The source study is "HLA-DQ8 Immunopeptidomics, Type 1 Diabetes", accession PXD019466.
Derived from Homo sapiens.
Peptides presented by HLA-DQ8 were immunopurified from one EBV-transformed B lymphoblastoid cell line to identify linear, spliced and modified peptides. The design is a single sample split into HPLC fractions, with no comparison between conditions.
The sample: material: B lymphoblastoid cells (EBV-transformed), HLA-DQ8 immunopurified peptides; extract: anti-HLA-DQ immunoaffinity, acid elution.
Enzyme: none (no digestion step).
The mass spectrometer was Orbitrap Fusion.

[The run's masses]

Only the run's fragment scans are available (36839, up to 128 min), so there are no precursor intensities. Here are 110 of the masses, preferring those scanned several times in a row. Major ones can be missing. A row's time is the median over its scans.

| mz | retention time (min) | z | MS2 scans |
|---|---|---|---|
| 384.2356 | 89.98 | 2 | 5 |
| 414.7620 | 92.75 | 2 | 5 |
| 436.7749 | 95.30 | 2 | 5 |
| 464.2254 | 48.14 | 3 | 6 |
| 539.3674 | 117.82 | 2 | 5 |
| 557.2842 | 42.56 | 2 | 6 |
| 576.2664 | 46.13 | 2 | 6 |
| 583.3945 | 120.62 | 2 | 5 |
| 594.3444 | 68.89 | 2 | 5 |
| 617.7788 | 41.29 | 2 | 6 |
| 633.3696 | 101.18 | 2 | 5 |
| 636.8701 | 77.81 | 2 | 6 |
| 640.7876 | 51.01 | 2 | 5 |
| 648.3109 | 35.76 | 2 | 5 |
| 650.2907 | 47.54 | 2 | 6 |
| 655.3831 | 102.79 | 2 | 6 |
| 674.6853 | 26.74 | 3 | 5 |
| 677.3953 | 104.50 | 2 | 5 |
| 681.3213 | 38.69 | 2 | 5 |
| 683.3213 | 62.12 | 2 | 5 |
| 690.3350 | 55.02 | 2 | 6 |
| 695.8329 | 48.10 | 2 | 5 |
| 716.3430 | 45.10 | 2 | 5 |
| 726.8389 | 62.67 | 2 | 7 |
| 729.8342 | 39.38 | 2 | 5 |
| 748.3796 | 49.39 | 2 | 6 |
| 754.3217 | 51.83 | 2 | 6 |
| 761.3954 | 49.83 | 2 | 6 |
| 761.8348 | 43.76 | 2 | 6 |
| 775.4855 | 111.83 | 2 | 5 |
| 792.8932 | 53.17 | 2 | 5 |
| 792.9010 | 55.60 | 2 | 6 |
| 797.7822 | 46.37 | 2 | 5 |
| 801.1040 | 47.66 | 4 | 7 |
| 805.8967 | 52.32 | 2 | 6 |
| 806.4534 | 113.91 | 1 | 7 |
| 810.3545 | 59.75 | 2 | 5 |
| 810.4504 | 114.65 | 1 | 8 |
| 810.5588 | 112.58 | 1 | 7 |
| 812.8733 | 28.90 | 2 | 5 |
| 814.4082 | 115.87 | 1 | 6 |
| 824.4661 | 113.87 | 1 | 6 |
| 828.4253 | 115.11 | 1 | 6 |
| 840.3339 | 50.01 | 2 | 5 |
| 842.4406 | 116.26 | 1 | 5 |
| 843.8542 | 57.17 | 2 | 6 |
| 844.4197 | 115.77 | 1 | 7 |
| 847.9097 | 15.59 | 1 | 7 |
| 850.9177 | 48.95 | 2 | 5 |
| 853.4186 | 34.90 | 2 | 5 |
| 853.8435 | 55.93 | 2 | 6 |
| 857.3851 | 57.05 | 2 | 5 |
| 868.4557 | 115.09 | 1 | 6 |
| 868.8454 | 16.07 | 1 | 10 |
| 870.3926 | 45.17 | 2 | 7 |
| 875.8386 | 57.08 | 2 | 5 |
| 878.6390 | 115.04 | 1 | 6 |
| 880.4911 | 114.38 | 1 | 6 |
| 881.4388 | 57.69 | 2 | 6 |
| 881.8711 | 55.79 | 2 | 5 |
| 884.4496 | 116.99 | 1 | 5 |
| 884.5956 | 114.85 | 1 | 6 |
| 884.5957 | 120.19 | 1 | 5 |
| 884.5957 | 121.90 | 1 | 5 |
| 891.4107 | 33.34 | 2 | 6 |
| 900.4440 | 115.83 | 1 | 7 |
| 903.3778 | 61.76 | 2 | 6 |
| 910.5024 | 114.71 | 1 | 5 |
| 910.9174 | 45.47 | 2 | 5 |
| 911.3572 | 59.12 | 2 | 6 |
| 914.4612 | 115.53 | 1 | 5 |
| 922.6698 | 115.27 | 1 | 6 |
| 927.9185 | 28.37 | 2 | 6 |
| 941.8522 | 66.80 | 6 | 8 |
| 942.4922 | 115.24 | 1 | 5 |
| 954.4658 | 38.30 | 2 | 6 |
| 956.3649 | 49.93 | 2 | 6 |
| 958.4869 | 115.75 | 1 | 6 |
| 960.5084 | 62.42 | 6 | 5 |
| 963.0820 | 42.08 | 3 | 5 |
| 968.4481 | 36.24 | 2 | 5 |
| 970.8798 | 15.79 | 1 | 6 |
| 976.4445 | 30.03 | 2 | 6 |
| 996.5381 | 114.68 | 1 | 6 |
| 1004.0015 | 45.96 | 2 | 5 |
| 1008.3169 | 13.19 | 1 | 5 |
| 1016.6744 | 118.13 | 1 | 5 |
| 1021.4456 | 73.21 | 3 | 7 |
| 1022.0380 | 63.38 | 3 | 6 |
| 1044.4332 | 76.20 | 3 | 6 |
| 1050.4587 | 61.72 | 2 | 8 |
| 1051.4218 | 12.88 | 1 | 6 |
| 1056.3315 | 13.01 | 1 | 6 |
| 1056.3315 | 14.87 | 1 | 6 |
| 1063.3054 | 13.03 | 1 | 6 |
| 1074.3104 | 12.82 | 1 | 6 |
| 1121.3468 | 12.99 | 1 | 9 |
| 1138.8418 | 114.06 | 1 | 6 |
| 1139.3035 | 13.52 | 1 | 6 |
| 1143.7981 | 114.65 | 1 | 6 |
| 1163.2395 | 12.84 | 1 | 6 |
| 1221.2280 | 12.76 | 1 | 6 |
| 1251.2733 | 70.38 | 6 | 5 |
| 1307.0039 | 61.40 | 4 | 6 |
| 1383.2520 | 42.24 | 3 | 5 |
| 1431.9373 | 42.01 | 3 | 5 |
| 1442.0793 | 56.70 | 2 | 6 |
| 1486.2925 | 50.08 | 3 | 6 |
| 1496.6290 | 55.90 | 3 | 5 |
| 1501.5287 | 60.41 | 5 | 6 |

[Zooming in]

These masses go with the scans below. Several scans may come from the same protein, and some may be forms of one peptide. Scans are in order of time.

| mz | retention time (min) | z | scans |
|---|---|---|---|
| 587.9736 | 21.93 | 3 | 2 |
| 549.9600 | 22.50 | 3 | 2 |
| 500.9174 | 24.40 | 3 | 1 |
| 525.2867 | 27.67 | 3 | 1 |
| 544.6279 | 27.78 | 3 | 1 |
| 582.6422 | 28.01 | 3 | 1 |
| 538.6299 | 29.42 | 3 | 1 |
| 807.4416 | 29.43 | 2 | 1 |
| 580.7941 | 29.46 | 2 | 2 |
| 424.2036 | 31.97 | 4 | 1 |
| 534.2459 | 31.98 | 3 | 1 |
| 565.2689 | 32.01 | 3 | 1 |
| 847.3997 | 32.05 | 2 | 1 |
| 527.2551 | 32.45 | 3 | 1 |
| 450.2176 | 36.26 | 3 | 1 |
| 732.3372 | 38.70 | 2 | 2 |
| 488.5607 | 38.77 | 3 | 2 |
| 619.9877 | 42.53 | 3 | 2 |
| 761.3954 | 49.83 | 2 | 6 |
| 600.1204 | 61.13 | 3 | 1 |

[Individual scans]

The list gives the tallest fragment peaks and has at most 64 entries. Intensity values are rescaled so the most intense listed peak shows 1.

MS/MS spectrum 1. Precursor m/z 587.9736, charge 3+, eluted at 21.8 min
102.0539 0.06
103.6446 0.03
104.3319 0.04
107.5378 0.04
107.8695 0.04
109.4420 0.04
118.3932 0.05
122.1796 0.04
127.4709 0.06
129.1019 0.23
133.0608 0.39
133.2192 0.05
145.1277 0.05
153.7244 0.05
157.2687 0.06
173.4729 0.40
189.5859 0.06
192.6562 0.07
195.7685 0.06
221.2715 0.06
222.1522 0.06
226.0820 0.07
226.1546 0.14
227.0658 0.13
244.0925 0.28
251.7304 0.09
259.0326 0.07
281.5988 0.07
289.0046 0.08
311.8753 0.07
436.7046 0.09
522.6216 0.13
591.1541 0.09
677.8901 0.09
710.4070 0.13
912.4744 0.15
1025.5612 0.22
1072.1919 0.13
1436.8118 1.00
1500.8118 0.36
Best match: KPKATEEQLKTVM(+15.99)EN, probability 90%
From: Albumin (ALB, P02769, Bos taurus), a common contaminant
Explained peaks: 1436.8118 is b(13)-CH4SO | 133.0608 is y(1) | 1500.8118 is b(13) | 244.0925 is y(2)-H2O | 1025.5612 is b(9) | 912.4744 is b(8) | 226.1546 is b(2) | 102.0539 is Imm-E

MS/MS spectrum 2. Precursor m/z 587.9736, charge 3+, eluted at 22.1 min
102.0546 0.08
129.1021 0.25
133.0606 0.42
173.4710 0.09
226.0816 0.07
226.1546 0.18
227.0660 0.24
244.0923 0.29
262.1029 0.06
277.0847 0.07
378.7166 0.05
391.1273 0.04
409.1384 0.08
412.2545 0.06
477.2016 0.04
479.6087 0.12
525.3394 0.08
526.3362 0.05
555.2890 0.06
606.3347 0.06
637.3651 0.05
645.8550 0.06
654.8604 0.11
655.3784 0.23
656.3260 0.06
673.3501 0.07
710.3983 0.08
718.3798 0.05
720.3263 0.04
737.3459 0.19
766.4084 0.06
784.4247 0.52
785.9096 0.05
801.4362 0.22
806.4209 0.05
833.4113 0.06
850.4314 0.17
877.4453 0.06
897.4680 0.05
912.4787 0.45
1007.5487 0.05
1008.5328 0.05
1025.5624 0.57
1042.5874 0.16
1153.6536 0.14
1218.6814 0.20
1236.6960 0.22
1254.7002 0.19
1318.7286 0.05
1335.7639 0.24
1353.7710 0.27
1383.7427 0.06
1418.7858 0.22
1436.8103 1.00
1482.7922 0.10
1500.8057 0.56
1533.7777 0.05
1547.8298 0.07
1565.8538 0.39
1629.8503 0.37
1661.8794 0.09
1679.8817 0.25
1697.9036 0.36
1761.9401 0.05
Same precursor as scan 1 and at about the same time. Recurring here: that scan's b(2), b(8), b(9), b(13) and y(1).
Best match: KPKATEEQLKTVM(+15.99)EN, probability 99%
From: Albumin (ALB, P02769, Bos taurus), a common contaminant
Explained peaks: 1436.8103 is b(13)-CH4SO | 1025.5624 is b(9) | 1500.8057 is b(13) | 784.4247 is b(7) | 912.4787 is b(8) | 133.0606 is y(1) | 1565.8538 is b(14)-CH4SO | 1629.8503 is b(14) | 244.0923 is y(2)-H2O | 1353.7710 is b(12) | 1335.7639 is b(12)-H2O | 655.3784 is b(6) | 1236.6960 is b(11)-H2O | 1254.7002 is b(11) | 737.3459 is y(6) | 226.1546 is b(2) | 850.4314 is y(7) | 1153.6536 is b(10) | 1482.7922 is b(13)-H2O | 102.0546 is Imm-E | 409.1384 is y(3) | 673.3501 is y(6)-CH4SO | 277.0847 is M(+15.99)E internal | 766.4084 is b(7)-H2O | 833.4113 is y(7)-NH3 | 656.3260 is PKATEE internal | 262.1029 is y(2) | 637.3651 is b(6)-H2O | 1007.5487 is b(9)-H2O | 1008.5328 is b(9)-NH3 | 806.4209 is b(14)-H2O²⁺ | 526.3362 is b(5) | 720.3263 is y(6)-NH3 | 477.2016 is TVM(+15.99)E internal | 391.1273 is y(3)-H2O

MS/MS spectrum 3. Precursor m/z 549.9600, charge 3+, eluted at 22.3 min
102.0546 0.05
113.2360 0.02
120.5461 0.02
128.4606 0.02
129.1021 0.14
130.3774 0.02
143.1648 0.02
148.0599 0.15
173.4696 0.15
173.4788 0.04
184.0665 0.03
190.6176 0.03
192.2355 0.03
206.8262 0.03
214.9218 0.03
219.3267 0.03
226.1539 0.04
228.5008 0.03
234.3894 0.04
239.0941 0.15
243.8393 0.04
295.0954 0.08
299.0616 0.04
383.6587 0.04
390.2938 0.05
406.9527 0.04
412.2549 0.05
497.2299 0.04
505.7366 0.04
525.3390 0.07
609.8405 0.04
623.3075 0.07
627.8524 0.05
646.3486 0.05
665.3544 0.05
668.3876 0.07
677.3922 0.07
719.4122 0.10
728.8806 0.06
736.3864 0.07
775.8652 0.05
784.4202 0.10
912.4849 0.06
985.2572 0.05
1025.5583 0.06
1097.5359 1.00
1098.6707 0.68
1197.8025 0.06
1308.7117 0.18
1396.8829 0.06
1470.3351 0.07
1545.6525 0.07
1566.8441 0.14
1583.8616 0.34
Relative to scan 1, the neutral mass is about 114.04 Da lighter. The peaks in common include that scan's b(2), b(8) and b(9).
Best match: KPKATEEQLKTVM(+15.99)E, probability 99%
From: Albumin (ALB, P02769, Bos taurus), a common contaminant
Explained peaks: 148.0599 is y(1) | 784.4202 is b(7) | 295.0954 is y(2) | 677.3922 is b(12)²⁺ | 668.3876 is b(12)-H2O²⁺ | 736.3864 is y(6) | 623.3075 is y(5) | 912.4849 is b(8) | 1025.5583 is b(9) | 102.0546 is Imm-E | 627.8524 is b(11)²⁺ | 226.1539 is b(2)

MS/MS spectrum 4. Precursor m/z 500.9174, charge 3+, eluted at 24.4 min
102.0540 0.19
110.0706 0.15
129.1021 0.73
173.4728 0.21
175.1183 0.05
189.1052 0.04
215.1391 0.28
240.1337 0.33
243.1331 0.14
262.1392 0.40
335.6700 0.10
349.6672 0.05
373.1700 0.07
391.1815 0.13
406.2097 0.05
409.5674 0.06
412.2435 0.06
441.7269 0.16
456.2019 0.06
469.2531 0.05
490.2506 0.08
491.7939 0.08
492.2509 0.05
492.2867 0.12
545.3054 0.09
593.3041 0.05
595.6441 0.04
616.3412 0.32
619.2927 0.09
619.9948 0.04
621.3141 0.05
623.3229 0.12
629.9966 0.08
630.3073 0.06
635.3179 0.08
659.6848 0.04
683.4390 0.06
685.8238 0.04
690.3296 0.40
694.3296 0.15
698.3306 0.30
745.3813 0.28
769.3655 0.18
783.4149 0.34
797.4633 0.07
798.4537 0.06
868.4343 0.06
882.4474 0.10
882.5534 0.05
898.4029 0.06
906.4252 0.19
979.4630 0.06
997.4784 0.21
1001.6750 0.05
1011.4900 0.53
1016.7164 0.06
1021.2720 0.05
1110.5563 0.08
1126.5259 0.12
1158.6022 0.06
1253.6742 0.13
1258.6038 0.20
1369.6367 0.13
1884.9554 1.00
Best match: LEKSHCIAEVEKD, probability 99%
From: Albumin (ALB, P02769, Bos taurus), a common contaminant
Explained peaks: 1011.4900 is b(9) | 262.1392 is y(2) | 690.3296 is y(6) | 698.3306 is b(6) | 215.1391 is a(2) | 1258.6038 is y(11) | 102.0540 is Imm-E | 906.4252 is y(8) | 441.7269 is b(8)²⁺ | 694.3296 is y(12)²⁺ | 110.0706 is Imm-H | 243.1331 is b(2) | 1369.6367 is y(12)-H2O | 391.1815 is y(3) | 882.4474 is b(8) | 619.2927 is y(5) | 490.2506 is y(4) | 1110.5563 is b(10) | 373.1700 is y(3)-H2O | 456.2019 is KSHC internal | 349.6672 is b(6)²⁺ | 406.2097 is b(7)²⁺

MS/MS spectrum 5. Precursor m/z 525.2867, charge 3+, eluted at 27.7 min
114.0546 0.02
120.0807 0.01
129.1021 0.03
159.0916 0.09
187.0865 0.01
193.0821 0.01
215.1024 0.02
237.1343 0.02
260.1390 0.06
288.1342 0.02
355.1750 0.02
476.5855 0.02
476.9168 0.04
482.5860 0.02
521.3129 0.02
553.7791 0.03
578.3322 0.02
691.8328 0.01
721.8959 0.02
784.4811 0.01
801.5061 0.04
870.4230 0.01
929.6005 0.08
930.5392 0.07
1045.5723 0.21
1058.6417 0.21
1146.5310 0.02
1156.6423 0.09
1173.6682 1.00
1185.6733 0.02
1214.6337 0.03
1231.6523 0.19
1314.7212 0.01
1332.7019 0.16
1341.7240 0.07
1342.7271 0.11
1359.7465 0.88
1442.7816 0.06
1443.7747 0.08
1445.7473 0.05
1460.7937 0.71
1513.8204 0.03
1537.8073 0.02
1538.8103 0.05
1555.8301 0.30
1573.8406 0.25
Best match: (+42.01)-ATWDEKAVTRRAK, probability 98%
From: Voltage-gated hydrogen channel 1 (HVCN1, Q96D96)
Explained peaks: 1173.6682 is y(10) | 1359.7465 is y(11) | 1460.7937 is y(12) | 1573.8406 is parent | 1058.6417 is y(9) | 1342.7271 is y(11)-NH3 | 1156.6423 is y(10)-NH3 | 159.0916 is Imm-W | 1443.7747 is y(12)-NH3 | 929.6005 is y(8) | 260.1390 is TW-CO internal | 1442.7816 is y(12)-H2O | 801.5061 is y(7) | 129.1021 is y(1)-H2O | 578.3322 is y(10)-H2O²⁺ | 288.1342 is TW internal | 114.0546 is b(1) | 521.3129 is y(9)-NH3²⁺ | 215.1024 is b(2) | 721.8959 is y(12)-H2O²⁺ | 784.4811 is y(7)-NH3

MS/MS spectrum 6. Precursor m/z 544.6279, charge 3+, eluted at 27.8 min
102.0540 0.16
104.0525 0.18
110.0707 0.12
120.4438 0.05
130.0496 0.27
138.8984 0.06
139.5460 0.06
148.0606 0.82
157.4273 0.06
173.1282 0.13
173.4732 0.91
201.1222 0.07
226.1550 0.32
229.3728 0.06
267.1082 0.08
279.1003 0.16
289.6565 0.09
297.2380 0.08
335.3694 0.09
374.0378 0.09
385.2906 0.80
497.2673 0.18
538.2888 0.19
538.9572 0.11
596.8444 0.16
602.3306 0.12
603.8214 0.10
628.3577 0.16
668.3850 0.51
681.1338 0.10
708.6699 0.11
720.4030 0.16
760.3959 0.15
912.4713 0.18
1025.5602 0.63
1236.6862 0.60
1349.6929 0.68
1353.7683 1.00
Relative to scan 3, this peptide measures about 16.00 Da lighter. Shared peaks include that scan's b(2), b(8), b(9) and y(1). Moved by the same mass: that scan's y(2) to 279.1003, y(6) to 720.4030.
Best match: KPKATEEQLKTVME, probability 90%
From: Albumin (ALB, P02769, Bos taurus), a common contaminant
Explained peaks: 1353.7683 is b(12) | 148.0606 is y(1) | 1025.5602 is b(9) | 1236.6862 is b(11)-H2O | 668.3850 is b(12)-H2O²⁺ | 226.1550 is b(2) | 130.0496 is y(1)-H2O | 104.0525 is Imm-M | 912.4713 is b(8) | 279.1003 is y(2) | 102.0540 is Imm-E | 720.4030 is y(6) | 173.1282 is TV-CO internal | 538.9572 is parent-NH3³⁺ | 201.1222 is TV internal

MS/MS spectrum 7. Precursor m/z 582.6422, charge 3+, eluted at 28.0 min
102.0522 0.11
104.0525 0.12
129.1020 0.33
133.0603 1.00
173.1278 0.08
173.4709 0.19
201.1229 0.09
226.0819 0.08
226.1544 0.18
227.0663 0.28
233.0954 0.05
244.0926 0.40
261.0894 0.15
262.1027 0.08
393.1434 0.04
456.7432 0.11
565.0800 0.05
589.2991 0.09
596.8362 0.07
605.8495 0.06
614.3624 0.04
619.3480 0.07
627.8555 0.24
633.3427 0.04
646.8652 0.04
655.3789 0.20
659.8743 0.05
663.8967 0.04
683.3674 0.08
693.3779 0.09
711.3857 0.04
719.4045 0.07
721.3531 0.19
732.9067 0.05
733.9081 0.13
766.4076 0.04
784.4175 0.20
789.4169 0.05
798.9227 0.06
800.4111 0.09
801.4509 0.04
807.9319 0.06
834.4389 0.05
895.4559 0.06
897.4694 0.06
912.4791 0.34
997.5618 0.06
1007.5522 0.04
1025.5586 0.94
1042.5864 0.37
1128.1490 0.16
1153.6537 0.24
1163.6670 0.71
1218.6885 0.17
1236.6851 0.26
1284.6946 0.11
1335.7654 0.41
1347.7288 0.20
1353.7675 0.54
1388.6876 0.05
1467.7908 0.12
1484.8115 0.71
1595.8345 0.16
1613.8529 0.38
Compared with scan 1, this peptide measures about 15.99 Da lighter. Recurring here: scan 1's b(2), b(8), b(9) and y(1). Shifted by that mass: that scan's b(13) to 1484.8115.
Best match: KPKATEEQLKTVMEN, probability 99%
From: Albumin (ALB, P02769, Bos taurus), a common contaminant
Explained peaks: 133.0603 is y(1) | 1025.5586 is b(9) | 1484.8115 is b(13) | 1353.7675 is b(12) | 1335.7654 is b(12)-H2O | 244.0926 is y(2)-H2O | 1613.8529 is b(14) | 912.4791 is b(8) | 1236.6851 is b(11)-H2O | 1153.6537 is b(10) | 627.8555 is b(11)²⁺ | 655.3789 is b(6) | 784.4175 is b(7) | 721.3531 is y(6) | 226.1544 is b(2) | 1595.8345 is b(14)-H2O | 261.0894 is ME internal | 733.9081 is b(13)-H2O²⁺ | 1467.7908 is b(13)-NH3 | 104.0525 is Imm-M | 456.7432 is b(8)²⁺ | 201.1229 is TV internal | 800.4111 is y(14)-H2O²⁺ | 173.1278 is TV-CO internal | 262.1027 is y(2) | 895.4559 is b(8)-NH3 | 997.5618 is a(9) | 798.9227 is b(14)-NH3²⁺ | 834.4389 is y(7) | 233.0954 is ME-CO internal | 393.1434 is y(3) | 1007.5522 is b(9)-H2O | 766.4076 is b(7)-H2O

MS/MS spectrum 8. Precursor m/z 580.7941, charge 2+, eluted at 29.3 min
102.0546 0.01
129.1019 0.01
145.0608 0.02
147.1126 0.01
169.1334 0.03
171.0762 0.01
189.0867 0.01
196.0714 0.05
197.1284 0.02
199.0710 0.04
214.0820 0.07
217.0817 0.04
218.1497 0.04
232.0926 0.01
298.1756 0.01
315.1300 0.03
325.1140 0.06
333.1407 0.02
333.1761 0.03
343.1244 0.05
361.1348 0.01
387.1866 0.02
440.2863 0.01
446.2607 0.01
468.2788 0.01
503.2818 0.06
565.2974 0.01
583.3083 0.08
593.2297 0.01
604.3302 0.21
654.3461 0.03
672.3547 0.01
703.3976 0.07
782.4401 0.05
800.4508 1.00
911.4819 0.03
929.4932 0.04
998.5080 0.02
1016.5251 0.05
Best match: ADSSPVKAGVET, probability 90%
From: Immunoglobulin lambda constant 2 (IGLC2, P0DOY2) (or a close relative)
Explained peaks: 800.4508 is y(8) | 604.3302 is y(6) | 703.3976 is y(7) | 782.4401 is y(8)-H2O | 343.1244 is b(4)-H2O | 169.1334 is PV-CO internal | 197.1284 is PV internal | 387.1866 is y(4)-H2O | 333.1407 is a(4) | 102.0546 is y(1)-H2O | 361.1348 is b(4)

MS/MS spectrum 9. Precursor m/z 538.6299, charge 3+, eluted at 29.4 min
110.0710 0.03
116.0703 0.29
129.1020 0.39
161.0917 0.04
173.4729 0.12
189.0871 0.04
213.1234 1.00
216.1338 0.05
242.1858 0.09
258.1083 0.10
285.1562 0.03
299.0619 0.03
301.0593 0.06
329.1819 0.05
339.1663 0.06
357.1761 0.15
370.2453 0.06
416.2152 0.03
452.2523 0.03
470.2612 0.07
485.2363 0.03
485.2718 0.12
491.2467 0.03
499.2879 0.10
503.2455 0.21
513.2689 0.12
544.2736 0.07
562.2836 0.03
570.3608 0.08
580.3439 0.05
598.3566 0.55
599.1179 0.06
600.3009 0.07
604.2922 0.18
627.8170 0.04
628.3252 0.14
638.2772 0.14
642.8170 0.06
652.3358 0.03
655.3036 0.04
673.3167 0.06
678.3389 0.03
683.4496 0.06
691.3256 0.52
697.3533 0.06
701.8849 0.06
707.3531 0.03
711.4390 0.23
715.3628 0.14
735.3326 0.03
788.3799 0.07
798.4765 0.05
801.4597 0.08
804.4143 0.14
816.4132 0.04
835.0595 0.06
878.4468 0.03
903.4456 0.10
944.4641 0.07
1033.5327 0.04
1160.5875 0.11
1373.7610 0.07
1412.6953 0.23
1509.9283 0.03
Best match: LKQEVISTSSKAEPP, probability 98%
From: Small ribosomal subunit protein RACK1 (RACK1, P63244)
Explained peaks: 213.1234 is y(2) | 598.3566 is b(5) | 116.0703 is y(1) | 711.4390 is b(6) | 357.1761 is QEV internal | 715.3628 is y(7) | 628.3252 is y(6) | 485.2718 is b(9)-NH3²⁺ | 903.4456 is y(9) | 499.2879 is b(4) | 258.1083 is QE internal | 242.1858 is b(2) | 570.3608 is a(5) | 470.2612 is QEVI internal | 370.2453 is b(3) | 339.1663 is QEV-H2O internal | 683.4496 is a(6) | 697.3533 is y(7)-H2O | 580.3439 is b(5)-H2O | 216.1338 is SK internal | 798.4765 is b(7) | 329.1819 is KAE internal | 161.0917 is ST-CO internal | 189.0871 is ST internal | 816.4132 is y(8) | 678.3389 is y(13)-NH3²⁺ | 416.2152 is SKAE internal

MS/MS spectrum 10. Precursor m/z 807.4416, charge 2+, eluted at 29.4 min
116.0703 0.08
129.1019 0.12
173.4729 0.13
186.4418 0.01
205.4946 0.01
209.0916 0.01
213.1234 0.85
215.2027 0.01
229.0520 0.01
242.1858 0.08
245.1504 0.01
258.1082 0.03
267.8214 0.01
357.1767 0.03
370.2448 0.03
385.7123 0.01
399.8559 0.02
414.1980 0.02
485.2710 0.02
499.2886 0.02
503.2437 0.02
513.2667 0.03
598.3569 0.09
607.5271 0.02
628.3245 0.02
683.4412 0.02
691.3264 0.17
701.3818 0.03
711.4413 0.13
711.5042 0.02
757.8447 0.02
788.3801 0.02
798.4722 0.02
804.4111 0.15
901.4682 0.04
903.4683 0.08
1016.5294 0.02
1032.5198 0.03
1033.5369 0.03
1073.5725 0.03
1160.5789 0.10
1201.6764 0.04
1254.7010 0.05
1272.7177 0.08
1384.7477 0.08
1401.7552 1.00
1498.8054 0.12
Same neutral mass as scan 9, in a different charge state and at about the same time. The peaks in common include that scan's b(3), b(4), b(5), b(6), b(7), y(1), y(2) and y(6).
Best match: LKQEVISTSSKAEPP, probability 99%
From: Small ribosomal subunit protein RACK1 (RACK1, P63244)
Explained peaks: 1401.7552 is b(13) | 213.1234 is y(2) | 711.4413 is b(6) | 1498.8054 is b(14) | 598.3569 is b(5) | 116.0703 is y(1) | 242.1858 is b(2) | 1272.7177 is b(12) | 1384.7477 is b(13)-NH3 | 1254.7010 is b(12)-H2O | 1201.6764 is b(11) | 258.1082 is QE internal | 701.3818 is b(13)²⁺ | 370.2448 is b(3) | 357.1767 is QEV internal | 1073.5725 is b(10) | 1016.5294 is y(10) | 798.4722 is b(7) | 628.3245 is y(6) | 683.4412 is a(6) | 485.2710 is b(9)-NH3²⁺ | 499.2886 is b(4)

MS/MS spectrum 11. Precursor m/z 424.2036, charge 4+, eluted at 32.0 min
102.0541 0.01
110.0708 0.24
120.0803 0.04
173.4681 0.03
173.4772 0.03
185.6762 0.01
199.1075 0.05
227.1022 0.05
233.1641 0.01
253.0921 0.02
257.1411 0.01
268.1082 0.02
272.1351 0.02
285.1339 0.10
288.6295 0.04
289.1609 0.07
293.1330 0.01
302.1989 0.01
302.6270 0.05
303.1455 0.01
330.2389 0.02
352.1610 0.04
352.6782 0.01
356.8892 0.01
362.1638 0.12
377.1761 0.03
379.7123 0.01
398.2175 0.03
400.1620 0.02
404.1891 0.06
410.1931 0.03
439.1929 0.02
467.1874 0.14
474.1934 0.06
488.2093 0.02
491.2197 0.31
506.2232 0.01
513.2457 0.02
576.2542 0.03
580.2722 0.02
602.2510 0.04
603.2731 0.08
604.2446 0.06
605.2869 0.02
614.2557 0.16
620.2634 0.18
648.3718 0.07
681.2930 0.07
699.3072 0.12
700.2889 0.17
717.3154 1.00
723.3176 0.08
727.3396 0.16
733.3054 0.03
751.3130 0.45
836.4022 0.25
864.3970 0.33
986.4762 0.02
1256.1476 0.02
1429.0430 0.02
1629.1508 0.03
Best match: IFHDVDHIPESDRN, probability 99%
From: Beta-1,4-galactosyltransferase 5 (B4GALT5, O43286)
Explained peaks: 717.3154 is y(6) | 864.3970 is b(7) | 491.2197 is y(4) | 836.4022 is a(7) | 110.0708 is Imm-H | 620.2634 is y(5) | 700.2889 is y(6)-NH3 | 727.3396 is b(6) | 467.1874 is HDVD internal | 699.3072 is y(6)-H2O | 285.1339 is FH internal | 289.1609 is y(2) | 474.1934 is y(4)-NH3 | 404.1891 is y(3) | 227.1022 is PE internal | 199.1075 is PE-CO internal | 352.1610 is HDV internal | 120.0803 is Imm-F | 602.2510 is y(5)-H2O | 398.2175 is b(3) | 253.0921 is HD internal | 272.1351 is y(2)-NH3 | 400.1620 is FHD internal | 513.2457 is b(4) | 488.2093 is ESDR internal | 233.1641 is a(2) | 102.0541 is Imm-E | 257.1411 is FH-CO internal

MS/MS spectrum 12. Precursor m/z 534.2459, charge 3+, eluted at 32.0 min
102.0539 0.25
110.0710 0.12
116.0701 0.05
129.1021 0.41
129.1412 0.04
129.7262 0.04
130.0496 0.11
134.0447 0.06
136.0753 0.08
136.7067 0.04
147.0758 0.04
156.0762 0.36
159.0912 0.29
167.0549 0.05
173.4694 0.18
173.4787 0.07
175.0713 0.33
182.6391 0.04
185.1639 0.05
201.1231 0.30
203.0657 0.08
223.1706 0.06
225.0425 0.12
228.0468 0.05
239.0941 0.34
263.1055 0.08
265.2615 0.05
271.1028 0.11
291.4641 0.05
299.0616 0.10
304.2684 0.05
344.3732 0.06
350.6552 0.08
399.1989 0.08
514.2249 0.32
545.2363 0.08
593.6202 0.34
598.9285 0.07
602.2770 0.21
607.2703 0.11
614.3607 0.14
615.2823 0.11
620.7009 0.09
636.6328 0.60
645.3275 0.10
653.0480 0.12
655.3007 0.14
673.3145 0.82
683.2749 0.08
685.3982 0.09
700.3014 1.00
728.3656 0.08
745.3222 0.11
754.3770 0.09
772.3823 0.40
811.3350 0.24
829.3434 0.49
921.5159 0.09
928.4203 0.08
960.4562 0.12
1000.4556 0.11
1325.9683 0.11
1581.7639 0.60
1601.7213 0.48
Best match: DSGDKVAVEWDKDH, probability 99%
From: Soluble calcium-activated nucleotidase 1 (CANT1, Q8WVQ1)
Explained peaks: 700.3014 is y(5) | 673.3145 is b(7) | 829.3434 is y(6) | 772.3823 is b(8) | 156.0762 is y(1) | 175.0713 is a(2) | 514.2249 is y(4) | 159.0912 is Imm-W | 102.0539 is Imm-E | 811.3350 is y(6)-H2O | 602.2770 is b(6) | 655.3007 is b(7)-H2O | 110.0710 is Imm-H | 271.1028 is y(2) | 754.3770 is b(8)-H2O | 203.0657 is b(2) | 928.4203 is y(7) | 683.2749 is y(5)-NH3 | 545.2363 is WDKD internal | 350.6552 is y(5)²⁺ | 399.1989 is y(3)

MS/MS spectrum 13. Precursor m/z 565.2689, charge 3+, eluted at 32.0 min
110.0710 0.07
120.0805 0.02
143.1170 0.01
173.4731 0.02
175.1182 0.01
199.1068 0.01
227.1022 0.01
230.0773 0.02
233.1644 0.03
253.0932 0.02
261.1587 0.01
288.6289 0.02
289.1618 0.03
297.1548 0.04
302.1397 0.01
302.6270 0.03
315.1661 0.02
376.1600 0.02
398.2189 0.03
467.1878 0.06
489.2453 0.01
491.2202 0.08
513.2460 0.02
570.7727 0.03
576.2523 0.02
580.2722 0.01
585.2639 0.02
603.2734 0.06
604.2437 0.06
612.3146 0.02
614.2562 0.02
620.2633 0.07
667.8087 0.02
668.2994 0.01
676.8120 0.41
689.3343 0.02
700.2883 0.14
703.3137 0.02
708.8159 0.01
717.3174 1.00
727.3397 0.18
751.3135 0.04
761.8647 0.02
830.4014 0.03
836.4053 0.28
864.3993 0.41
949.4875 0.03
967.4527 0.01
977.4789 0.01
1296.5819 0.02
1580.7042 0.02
The same neutral mass as scan 11, at another charge and at about the same time. Recurring here: scan 11's b(3), b(4), b(6), b(7), y(2), y(4), y(5) and y(6).
Best match: IFHDVDHIPESDRN, probability 99%
From: Beta-1,4-galactosyltransferase 5 (B4GALT5, O43286)
Explained peaks: 717.3174 is y(6) | 864.3993 is b(7) | 836.4053 is a(7) | 727.3397 is b(6) | 700.2883 is y(6)-NH3 | 491.2202 is y(4) | 110.0710 is Imm-H | 620.2633 is y(5) | 467.1878 is HDVD internal | 233.1644 is a(2) | 830.4014 is y(7) | 949.4875 is a(8) | 398.2189 is b(3) | 289.1618 is y(2) | 612.3146 is b(5) | 1580.7042 is y(13) | 513.2460 is b(4) | 253.0932 is HD internal | 585.2639 is PESDR internal | 120.0805 is Imm-F | 1296.5819 is y(11) | 489.2453 is b(8)²⁺ | 708.8159 is y(12)-NH3²⁺ | 967.4527 is y(8) | 977.4789 is b(8) | 199.1068 is PE-CO internal | 261.1587 is b(2) | 227.1022 is PE internal

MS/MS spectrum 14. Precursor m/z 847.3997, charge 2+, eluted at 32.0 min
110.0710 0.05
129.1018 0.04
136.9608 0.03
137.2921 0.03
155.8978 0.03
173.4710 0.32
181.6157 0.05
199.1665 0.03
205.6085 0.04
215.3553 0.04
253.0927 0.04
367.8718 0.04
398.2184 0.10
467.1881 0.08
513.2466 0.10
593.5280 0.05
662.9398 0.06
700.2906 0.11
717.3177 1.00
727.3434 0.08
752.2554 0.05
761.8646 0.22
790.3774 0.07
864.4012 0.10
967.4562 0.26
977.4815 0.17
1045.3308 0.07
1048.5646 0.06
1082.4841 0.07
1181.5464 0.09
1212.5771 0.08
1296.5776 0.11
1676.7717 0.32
The same neutral mass as scan 13, at another charge and at about the same time. The peaks in common include scan 13's b(3), b(4), b(6), b(7), b(8), y(6), y(8) and y(11).
Best match: IFHDVDHIPESDRN, probability 90%
From: Beta-1,4-galactosyltransferase 5 (B4GALT5, O43286)
Explained peaks: 717.3177 is y(6) | 967.4562 is y(8) | 977.4815 is b(8) | 700.2906 is y(6)-NH3 | 1296.5776 is y(11) | 864.4012 is b(7) | 513.2466 is b(4) | 398.2184 is b(3) | 1181.5464 is y(10) | 467.1881 is HDVD internal | 727.3434 is b(6) | 1082.4841 is y(9) | 110.0710 is Imm-H | 253.0927 is HD internal

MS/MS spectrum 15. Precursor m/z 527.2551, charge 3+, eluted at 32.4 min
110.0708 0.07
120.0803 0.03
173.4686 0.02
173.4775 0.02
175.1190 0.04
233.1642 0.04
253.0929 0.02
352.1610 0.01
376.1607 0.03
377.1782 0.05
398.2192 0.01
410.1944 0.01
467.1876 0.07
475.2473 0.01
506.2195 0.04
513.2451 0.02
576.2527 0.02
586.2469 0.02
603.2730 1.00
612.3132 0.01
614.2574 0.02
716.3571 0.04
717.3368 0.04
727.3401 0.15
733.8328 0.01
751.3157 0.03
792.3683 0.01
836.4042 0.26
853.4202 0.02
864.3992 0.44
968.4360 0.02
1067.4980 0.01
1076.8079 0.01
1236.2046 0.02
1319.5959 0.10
Against scan 14, this peptide measures about 114.04 Da lighter. The peaks in common include that scan's b(3), b(4), b(6) and b(7). Moved by the same mass: that scan's y(6) to 603.2730 (y(5) here), y(8) to 853.4202 (y(7) here), y(9) to 968.4360 (y(8) here).
Best match: IFHDVDHIPESDR, probability 99%
From: Beta-1,4-galactosyltransferase 5 (B4GALT5, O43286)
Explained peaks: 603.2730 is y(5) | 864.3992 is b(7) | 836.4042 is a(7) | 727.3401 is b(6) | 1319.5959 is y(11) | 110.0708 is Imm-H | 467.1876 is HDVD internal | 377.1782 is y(3) | 506.2195 is y(4) | 716.3571 is y(6) | 175.1190 is y(1) | 233.1642 is a(2) | 120.0803 is Imm-F | 513.2451 is b(4) | 253.0929 is HD internal | 968.4360 is y(8) | 586.2469 is y(5)-NH3 | 853.4202 is y(7) | 733.8328 is y(12)²⁺ | 612.3132 is b(5) | 398.2192 is b(3) | 352.1610 is HDV internal

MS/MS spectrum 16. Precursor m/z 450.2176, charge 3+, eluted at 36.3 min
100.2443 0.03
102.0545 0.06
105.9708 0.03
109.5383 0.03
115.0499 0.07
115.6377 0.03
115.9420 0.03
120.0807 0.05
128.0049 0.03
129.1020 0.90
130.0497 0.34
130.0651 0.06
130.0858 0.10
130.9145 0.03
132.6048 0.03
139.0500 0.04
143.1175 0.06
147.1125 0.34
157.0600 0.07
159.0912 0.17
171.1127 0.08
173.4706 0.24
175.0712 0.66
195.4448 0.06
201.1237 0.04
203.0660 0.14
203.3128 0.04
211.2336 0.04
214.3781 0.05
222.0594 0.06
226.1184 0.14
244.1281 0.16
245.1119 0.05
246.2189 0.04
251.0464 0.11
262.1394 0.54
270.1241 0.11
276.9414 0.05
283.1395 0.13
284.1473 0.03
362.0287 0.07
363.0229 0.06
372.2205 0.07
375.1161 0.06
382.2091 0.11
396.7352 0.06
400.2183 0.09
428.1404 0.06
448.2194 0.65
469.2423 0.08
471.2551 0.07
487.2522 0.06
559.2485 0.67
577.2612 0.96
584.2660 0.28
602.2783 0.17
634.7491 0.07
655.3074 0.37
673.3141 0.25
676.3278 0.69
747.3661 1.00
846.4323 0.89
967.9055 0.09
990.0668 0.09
Relative to scan 12, this peptide measures about 252.08 Da lighter. Shared peaks include that scan's b(2), b(6) and b(7). Shifted by that mass: scan 12's y(3) to 147.1125 (y(1) here), y(4) to 262.1394 (y(2) here), y(5) to 448.2194 (y(3) here), y(6) to 577.2612 (y(4) here), y(7) to 676.3278 (y(5) here).
Best match: DSGDKVAVEWDK, probability 99%
From: Soluble calcium-activated nucleotidase 1 (CANT1, Q8WVQ1)
Explained peaks: 747.3661 is y(6) | 577.2612 is y(4) | 129.1020 is y(1)-H2O | 846.4323 is y(7) | 676.3278 is y(5) | 559.2485 is y(4)-H2O | 175.0712 is a(2) | 448.2194 is y(3) | 262.1394 is y(2) | 655.3074 is b(7)-H2O | 147.1125 is y(1) | 584.2660 is b(6)-H2O | 673.3141 is b(7) | 159.0912 is Imm-W | 602.2783 is b(6) | 244.1281 is y(2)-H2O | 203.0660 is b(2) | 130.0858 is y(1)-NH3 | 400.2183 is GDKV internal | 171.1127 is VA internal | 102.0545 is Imm-E | 143.1175 is VA-CO internal | 375.1161 is b(4) | 245.1119 is y(2)-NH3

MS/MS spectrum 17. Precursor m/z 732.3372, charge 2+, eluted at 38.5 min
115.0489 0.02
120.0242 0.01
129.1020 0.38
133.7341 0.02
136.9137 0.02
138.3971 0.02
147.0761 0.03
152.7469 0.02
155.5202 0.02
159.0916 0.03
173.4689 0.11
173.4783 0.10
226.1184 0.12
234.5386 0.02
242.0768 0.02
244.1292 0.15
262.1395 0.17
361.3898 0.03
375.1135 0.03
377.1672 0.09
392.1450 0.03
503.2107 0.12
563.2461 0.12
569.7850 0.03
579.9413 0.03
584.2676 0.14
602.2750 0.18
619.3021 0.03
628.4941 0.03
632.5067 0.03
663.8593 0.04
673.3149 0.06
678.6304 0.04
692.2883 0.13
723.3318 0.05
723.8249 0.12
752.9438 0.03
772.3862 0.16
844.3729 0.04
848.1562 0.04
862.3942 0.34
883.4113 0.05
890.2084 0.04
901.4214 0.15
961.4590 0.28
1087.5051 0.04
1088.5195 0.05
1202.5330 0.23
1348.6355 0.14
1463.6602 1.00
Against scan 16, the neutral mass is about 115.03 Da heavier. The peaks in common include that scan's b(4), b(6) and b(7). Shifted by that mass: scan 16's y(1) to 262.1395 (y(2) here), y(2) to 377.1672 (y(3) here), y(3) to 563.2461 (y(4) here), y(4) to 692.2883 (y(5) here), y(6) to 862.3942 (y(7) here).
Best match: DSGDKVAVEWDKD, probability 99%
From: Soluble calcium-activated nucleotidase 1 (CANT1, Q8WVQ1)
Explained peaks: 1463.6602 is parent | 862.3942 is y(7) | 961.4590 is y(8) | 1202.5330 is b(11) | 602.2750 is b(6) | 262.1395 is y(2) | 772.3862 is b(8) | 244.1292 is y(2)-H2O | 901.4214 is b(9) | 1348.6355 is y(12) | 584.2676 is b(6)-H2O | 692.2883 is y(5) | 723.8249 is parent-NH3²⁺ | 563.2461 is y(4) | 503.2107 is b(5) | 377.1672 is y(3) | 673.3149 is b(7) | 883.4113 is b(9)-H2O | 723.3318 is parent-H2O²⁺ | 1087.5051 is b(10) | 375.1135 is b(4) | 159.0916 is Imm-W | 242.0768 is b(3)-H2O

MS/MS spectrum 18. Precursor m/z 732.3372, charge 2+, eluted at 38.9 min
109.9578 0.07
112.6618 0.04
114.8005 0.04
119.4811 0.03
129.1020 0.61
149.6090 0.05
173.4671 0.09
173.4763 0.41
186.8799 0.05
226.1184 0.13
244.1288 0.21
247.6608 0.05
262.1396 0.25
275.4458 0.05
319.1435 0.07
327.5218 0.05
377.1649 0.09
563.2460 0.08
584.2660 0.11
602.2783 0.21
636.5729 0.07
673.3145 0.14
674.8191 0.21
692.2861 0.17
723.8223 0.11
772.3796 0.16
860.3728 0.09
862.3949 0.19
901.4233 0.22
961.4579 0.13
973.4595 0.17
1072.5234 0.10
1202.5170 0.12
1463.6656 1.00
Same precursor as scan 17 and at about the same time. The peaks in common include scan 17's b(9), b(11), y(2), y(3), y(4), y(5), y(7) and y(8).
Best match: DSGDKVAVEWDKD, probability 99%
From: Soluble calcium-activated nucleotidase 1 (CANT1, Q8WVQ1)
Explained peaks: 1463.6656 is parent | 262.1396 is y(2) | 901.4233 is b(9) | 244.1288 is y(2)-H2O | 674.8191 is y(12)²⁺ | 602.2783 is b(6) | 862.3949 is y(7) | 692.2861 is y(5) | 772.3796 is b(8) | 673.3145 is b(7) | 961.4579 is y(8) | 1202.5170 is b(11) | 584.2660 is b(6)-H2O | 723.8223 is parent-NH3²⁺ | 1072.5234 is y(9)-NH3 | 377.1649 is y(3) | 563.2460 is y(4)

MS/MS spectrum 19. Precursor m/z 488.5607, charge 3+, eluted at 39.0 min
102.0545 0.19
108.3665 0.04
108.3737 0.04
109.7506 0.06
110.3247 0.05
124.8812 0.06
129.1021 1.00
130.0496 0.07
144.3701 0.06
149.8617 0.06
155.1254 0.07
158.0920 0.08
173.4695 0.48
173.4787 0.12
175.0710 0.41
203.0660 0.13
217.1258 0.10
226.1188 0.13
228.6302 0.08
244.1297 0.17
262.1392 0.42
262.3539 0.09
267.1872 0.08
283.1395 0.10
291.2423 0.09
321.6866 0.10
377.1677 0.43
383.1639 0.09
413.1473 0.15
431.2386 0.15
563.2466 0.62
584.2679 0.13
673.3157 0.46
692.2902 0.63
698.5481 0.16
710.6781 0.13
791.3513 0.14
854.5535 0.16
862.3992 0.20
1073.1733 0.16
Same neutral mass as scan 17, at another charge and at about the same time. The peaks in common include scan 17's b(7), y(2), y(3), y(4), y(5) and y(7).
Best match: DSGDKVAVEWDKD, probability 99%
From: Soluble calcium-activated nucleotidase 1 (CANT1, Q8WVQ1)
Explained peaks: 692.2902 is y(5) | 563.2466 is y(4) | 673.3157 is b(7) | 377.1677 is y(3) | 262.1392 is y(2) | 175.0710 is a(2) | 862.3992 is y(7) | 102.0545 is Imm-E | 244.1297 is y(2)-H2O | 791.3513 is y(6) | 584.2679 is b(6)-H2O | 203.0660 is b(2)

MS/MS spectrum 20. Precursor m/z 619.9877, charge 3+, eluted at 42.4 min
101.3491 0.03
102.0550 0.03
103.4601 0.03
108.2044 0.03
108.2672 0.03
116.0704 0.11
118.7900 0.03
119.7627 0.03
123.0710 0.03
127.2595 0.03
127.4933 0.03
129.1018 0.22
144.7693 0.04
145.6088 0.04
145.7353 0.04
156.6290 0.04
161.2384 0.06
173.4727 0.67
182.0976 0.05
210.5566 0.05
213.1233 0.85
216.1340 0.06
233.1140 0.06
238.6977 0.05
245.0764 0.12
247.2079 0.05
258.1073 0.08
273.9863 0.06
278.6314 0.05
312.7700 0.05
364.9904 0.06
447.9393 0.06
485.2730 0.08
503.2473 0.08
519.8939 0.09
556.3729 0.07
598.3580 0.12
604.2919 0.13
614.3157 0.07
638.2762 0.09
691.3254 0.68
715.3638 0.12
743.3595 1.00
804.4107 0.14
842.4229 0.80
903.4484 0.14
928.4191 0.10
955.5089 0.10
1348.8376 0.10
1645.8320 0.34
Compared with scan 10, this peptide measures about 244.07 Da heavier. Shared peaks include scan 10's y(1) and y(2). Shifted by that mass: scan 10's b(3) to 614.3157 (b(5) here), b(4) to 743.3595 (b(6) here), b(5) to 842.4229 (b(7) here), b(6) to 955.5089 (b(8) here), b(13) to 1645.8320 (b(15) here).
Best match: DELKQEVISTSSKAEPP, probability 99%
From: Small ribosomal subunit protein RACK1 (RACK1, P63244)
Explained peaks: 743.3595 is b(6) | 213.1233 is y(2) | 842.4229 is b(7) | 1645.8320 is b(15) | 903.4484 is y(9) | 245.0764 is b(2) | 715.3638 is y(7) | 116.0704 is y(1) | 955.5089 is b(8) | 485.2730 is KQEV internal | 258.1073 is QE internal | 614.3157 is b(5) | 216.1340 is SK internal | 102.0550 is Imm-E

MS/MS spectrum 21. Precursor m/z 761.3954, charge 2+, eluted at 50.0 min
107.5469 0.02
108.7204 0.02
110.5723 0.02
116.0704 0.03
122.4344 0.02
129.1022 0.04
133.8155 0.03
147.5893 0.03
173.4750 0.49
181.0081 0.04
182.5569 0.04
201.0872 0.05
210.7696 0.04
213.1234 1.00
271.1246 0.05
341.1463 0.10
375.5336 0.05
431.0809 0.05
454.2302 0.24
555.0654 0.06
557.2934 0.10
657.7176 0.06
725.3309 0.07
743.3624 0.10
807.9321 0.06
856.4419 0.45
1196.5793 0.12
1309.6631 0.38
Best match: AEVEKDAIPENLPP, probability 99%
From: Albumin (ALB, P02769, Bos taurus), a common contaminant
Explained peaks: 213.1234 is y(2) | 856.4419 is b(8) | 1309.6631 is b(12) | 454.2302 is IPEN internal | 1196.5793 is b(11) | 743.3624 is b(7) | 557.2934 is b(5) | 341.1463 is PEN internal | 201.0872 is b(2) | 116.0704 is y(1)

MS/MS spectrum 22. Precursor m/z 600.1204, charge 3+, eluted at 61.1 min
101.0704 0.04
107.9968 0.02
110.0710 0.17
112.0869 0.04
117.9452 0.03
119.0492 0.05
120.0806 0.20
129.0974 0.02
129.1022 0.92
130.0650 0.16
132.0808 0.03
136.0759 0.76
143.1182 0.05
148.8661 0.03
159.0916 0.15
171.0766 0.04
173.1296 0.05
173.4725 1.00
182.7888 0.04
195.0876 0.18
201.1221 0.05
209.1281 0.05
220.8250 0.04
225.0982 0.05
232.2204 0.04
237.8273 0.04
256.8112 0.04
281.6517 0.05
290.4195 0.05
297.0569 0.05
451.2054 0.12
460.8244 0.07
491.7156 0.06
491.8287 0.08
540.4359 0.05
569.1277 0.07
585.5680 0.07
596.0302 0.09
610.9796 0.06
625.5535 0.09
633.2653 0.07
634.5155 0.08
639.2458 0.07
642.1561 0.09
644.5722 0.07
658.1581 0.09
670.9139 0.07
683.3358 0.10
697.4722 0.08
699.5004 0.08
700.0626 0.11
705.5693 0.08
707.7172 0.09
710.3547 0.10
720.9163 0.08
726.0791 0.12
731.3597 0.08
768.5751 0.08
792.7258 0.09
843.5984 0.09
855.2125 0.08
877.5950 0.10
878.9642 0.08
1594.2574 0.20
Best match: no peptide assigned

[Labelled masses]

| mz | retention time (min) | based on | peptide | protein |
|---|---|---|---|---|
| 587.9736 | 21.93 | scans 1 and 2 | KPKATEEQLKTVM(+15.99)EN | ALB of Bos taurus, a contaminant |
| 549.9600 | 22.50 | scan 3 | KPKATEEQLKTVM(+15.99)E | ALB of Bos taurus, a contaminant |
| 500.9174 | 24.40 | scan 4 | LEKSHCIAEVEKD | ALB of Bos taurus, a contaminant |
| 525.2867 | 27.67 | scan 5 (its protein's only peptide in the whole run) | (+42.01)-ATWDEKAVTRRAK | HVCN1 (rests on one peptide) |
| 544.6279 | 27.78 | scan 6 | KPKATEEQLKTVME | ALB of Bos taurus, a contaminant |
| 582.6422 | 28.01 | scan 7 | KPKATEEQLKTVMEN | ALB of Bos taurus, a contaminant |
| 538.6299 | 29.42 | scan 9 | LKQEVISTSSKAEPP | RACK1 |
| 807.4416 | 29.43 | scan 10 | LKQEVISTSSKAEPP | RACK1 |
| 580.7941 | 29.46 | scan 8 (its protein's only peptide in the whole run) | ADSSPVKAGVET | IGLC2 (or a close relative) (rests on one peptide) |
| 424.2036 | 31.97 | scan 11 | IFHDVDHIPESDRN | B4GALT5 |
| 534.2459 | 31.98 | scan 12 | DSGDKVAVEWDKDH | CANT1 |
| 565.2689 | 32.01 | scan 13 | IFHDVDHIPESDRN | B4GALT5 |
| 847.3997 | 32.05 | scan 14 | IFHDVDHIPESDRN | B4GALT5 |
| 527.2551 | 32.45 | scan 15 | IFHDVDHIPESDR | B4GALT5 |
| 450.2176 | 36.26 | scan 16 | DSGDKVAVEWDK | CANT1 |
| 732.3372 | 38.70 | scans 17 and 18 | DSGDKVAVEWDKD | CANT1 |
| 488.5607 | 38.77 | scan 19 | DSGDKVAVEWDKD | CANT1 |
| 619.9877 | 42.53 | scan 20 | DELKQEVISTSSKAEPP | RACK1 |
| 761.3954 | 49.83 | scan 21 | AEVEKDAIPENLPP | ALB of Bos taurus, a contaminant |
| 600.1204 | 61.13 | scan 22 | unlabelled | - |

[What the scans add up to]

- Scans 1, 2, 3, 4, 6, 7 and 21: 4 peptides of Albumin (ALB, P02769, Bos taurus), a common contaminant. These scans cover residues 307-327 and 559-573 of its 607 residues.
- Scans 9, 10 and 20: 2 peptides of Small ribosomal subunit protein RACK1 (RACK1, P63244). These scans cover residues 268-284 of its 317 residues.
- Scans 11, 13, 14 and 15: 2 peptides of Beta-1,4-galactosyltransferase 5 (B4GALT5, O43286). These scans cover residues 231-244 of its 388 residues.
- Scans 12, 16, 17, 18 and 19: 3 peptides of Soluble calcium-activated nucleotidase 1 (CANT1, Q8WVQ1). These scans cover residues 138-151 of its 401 residues.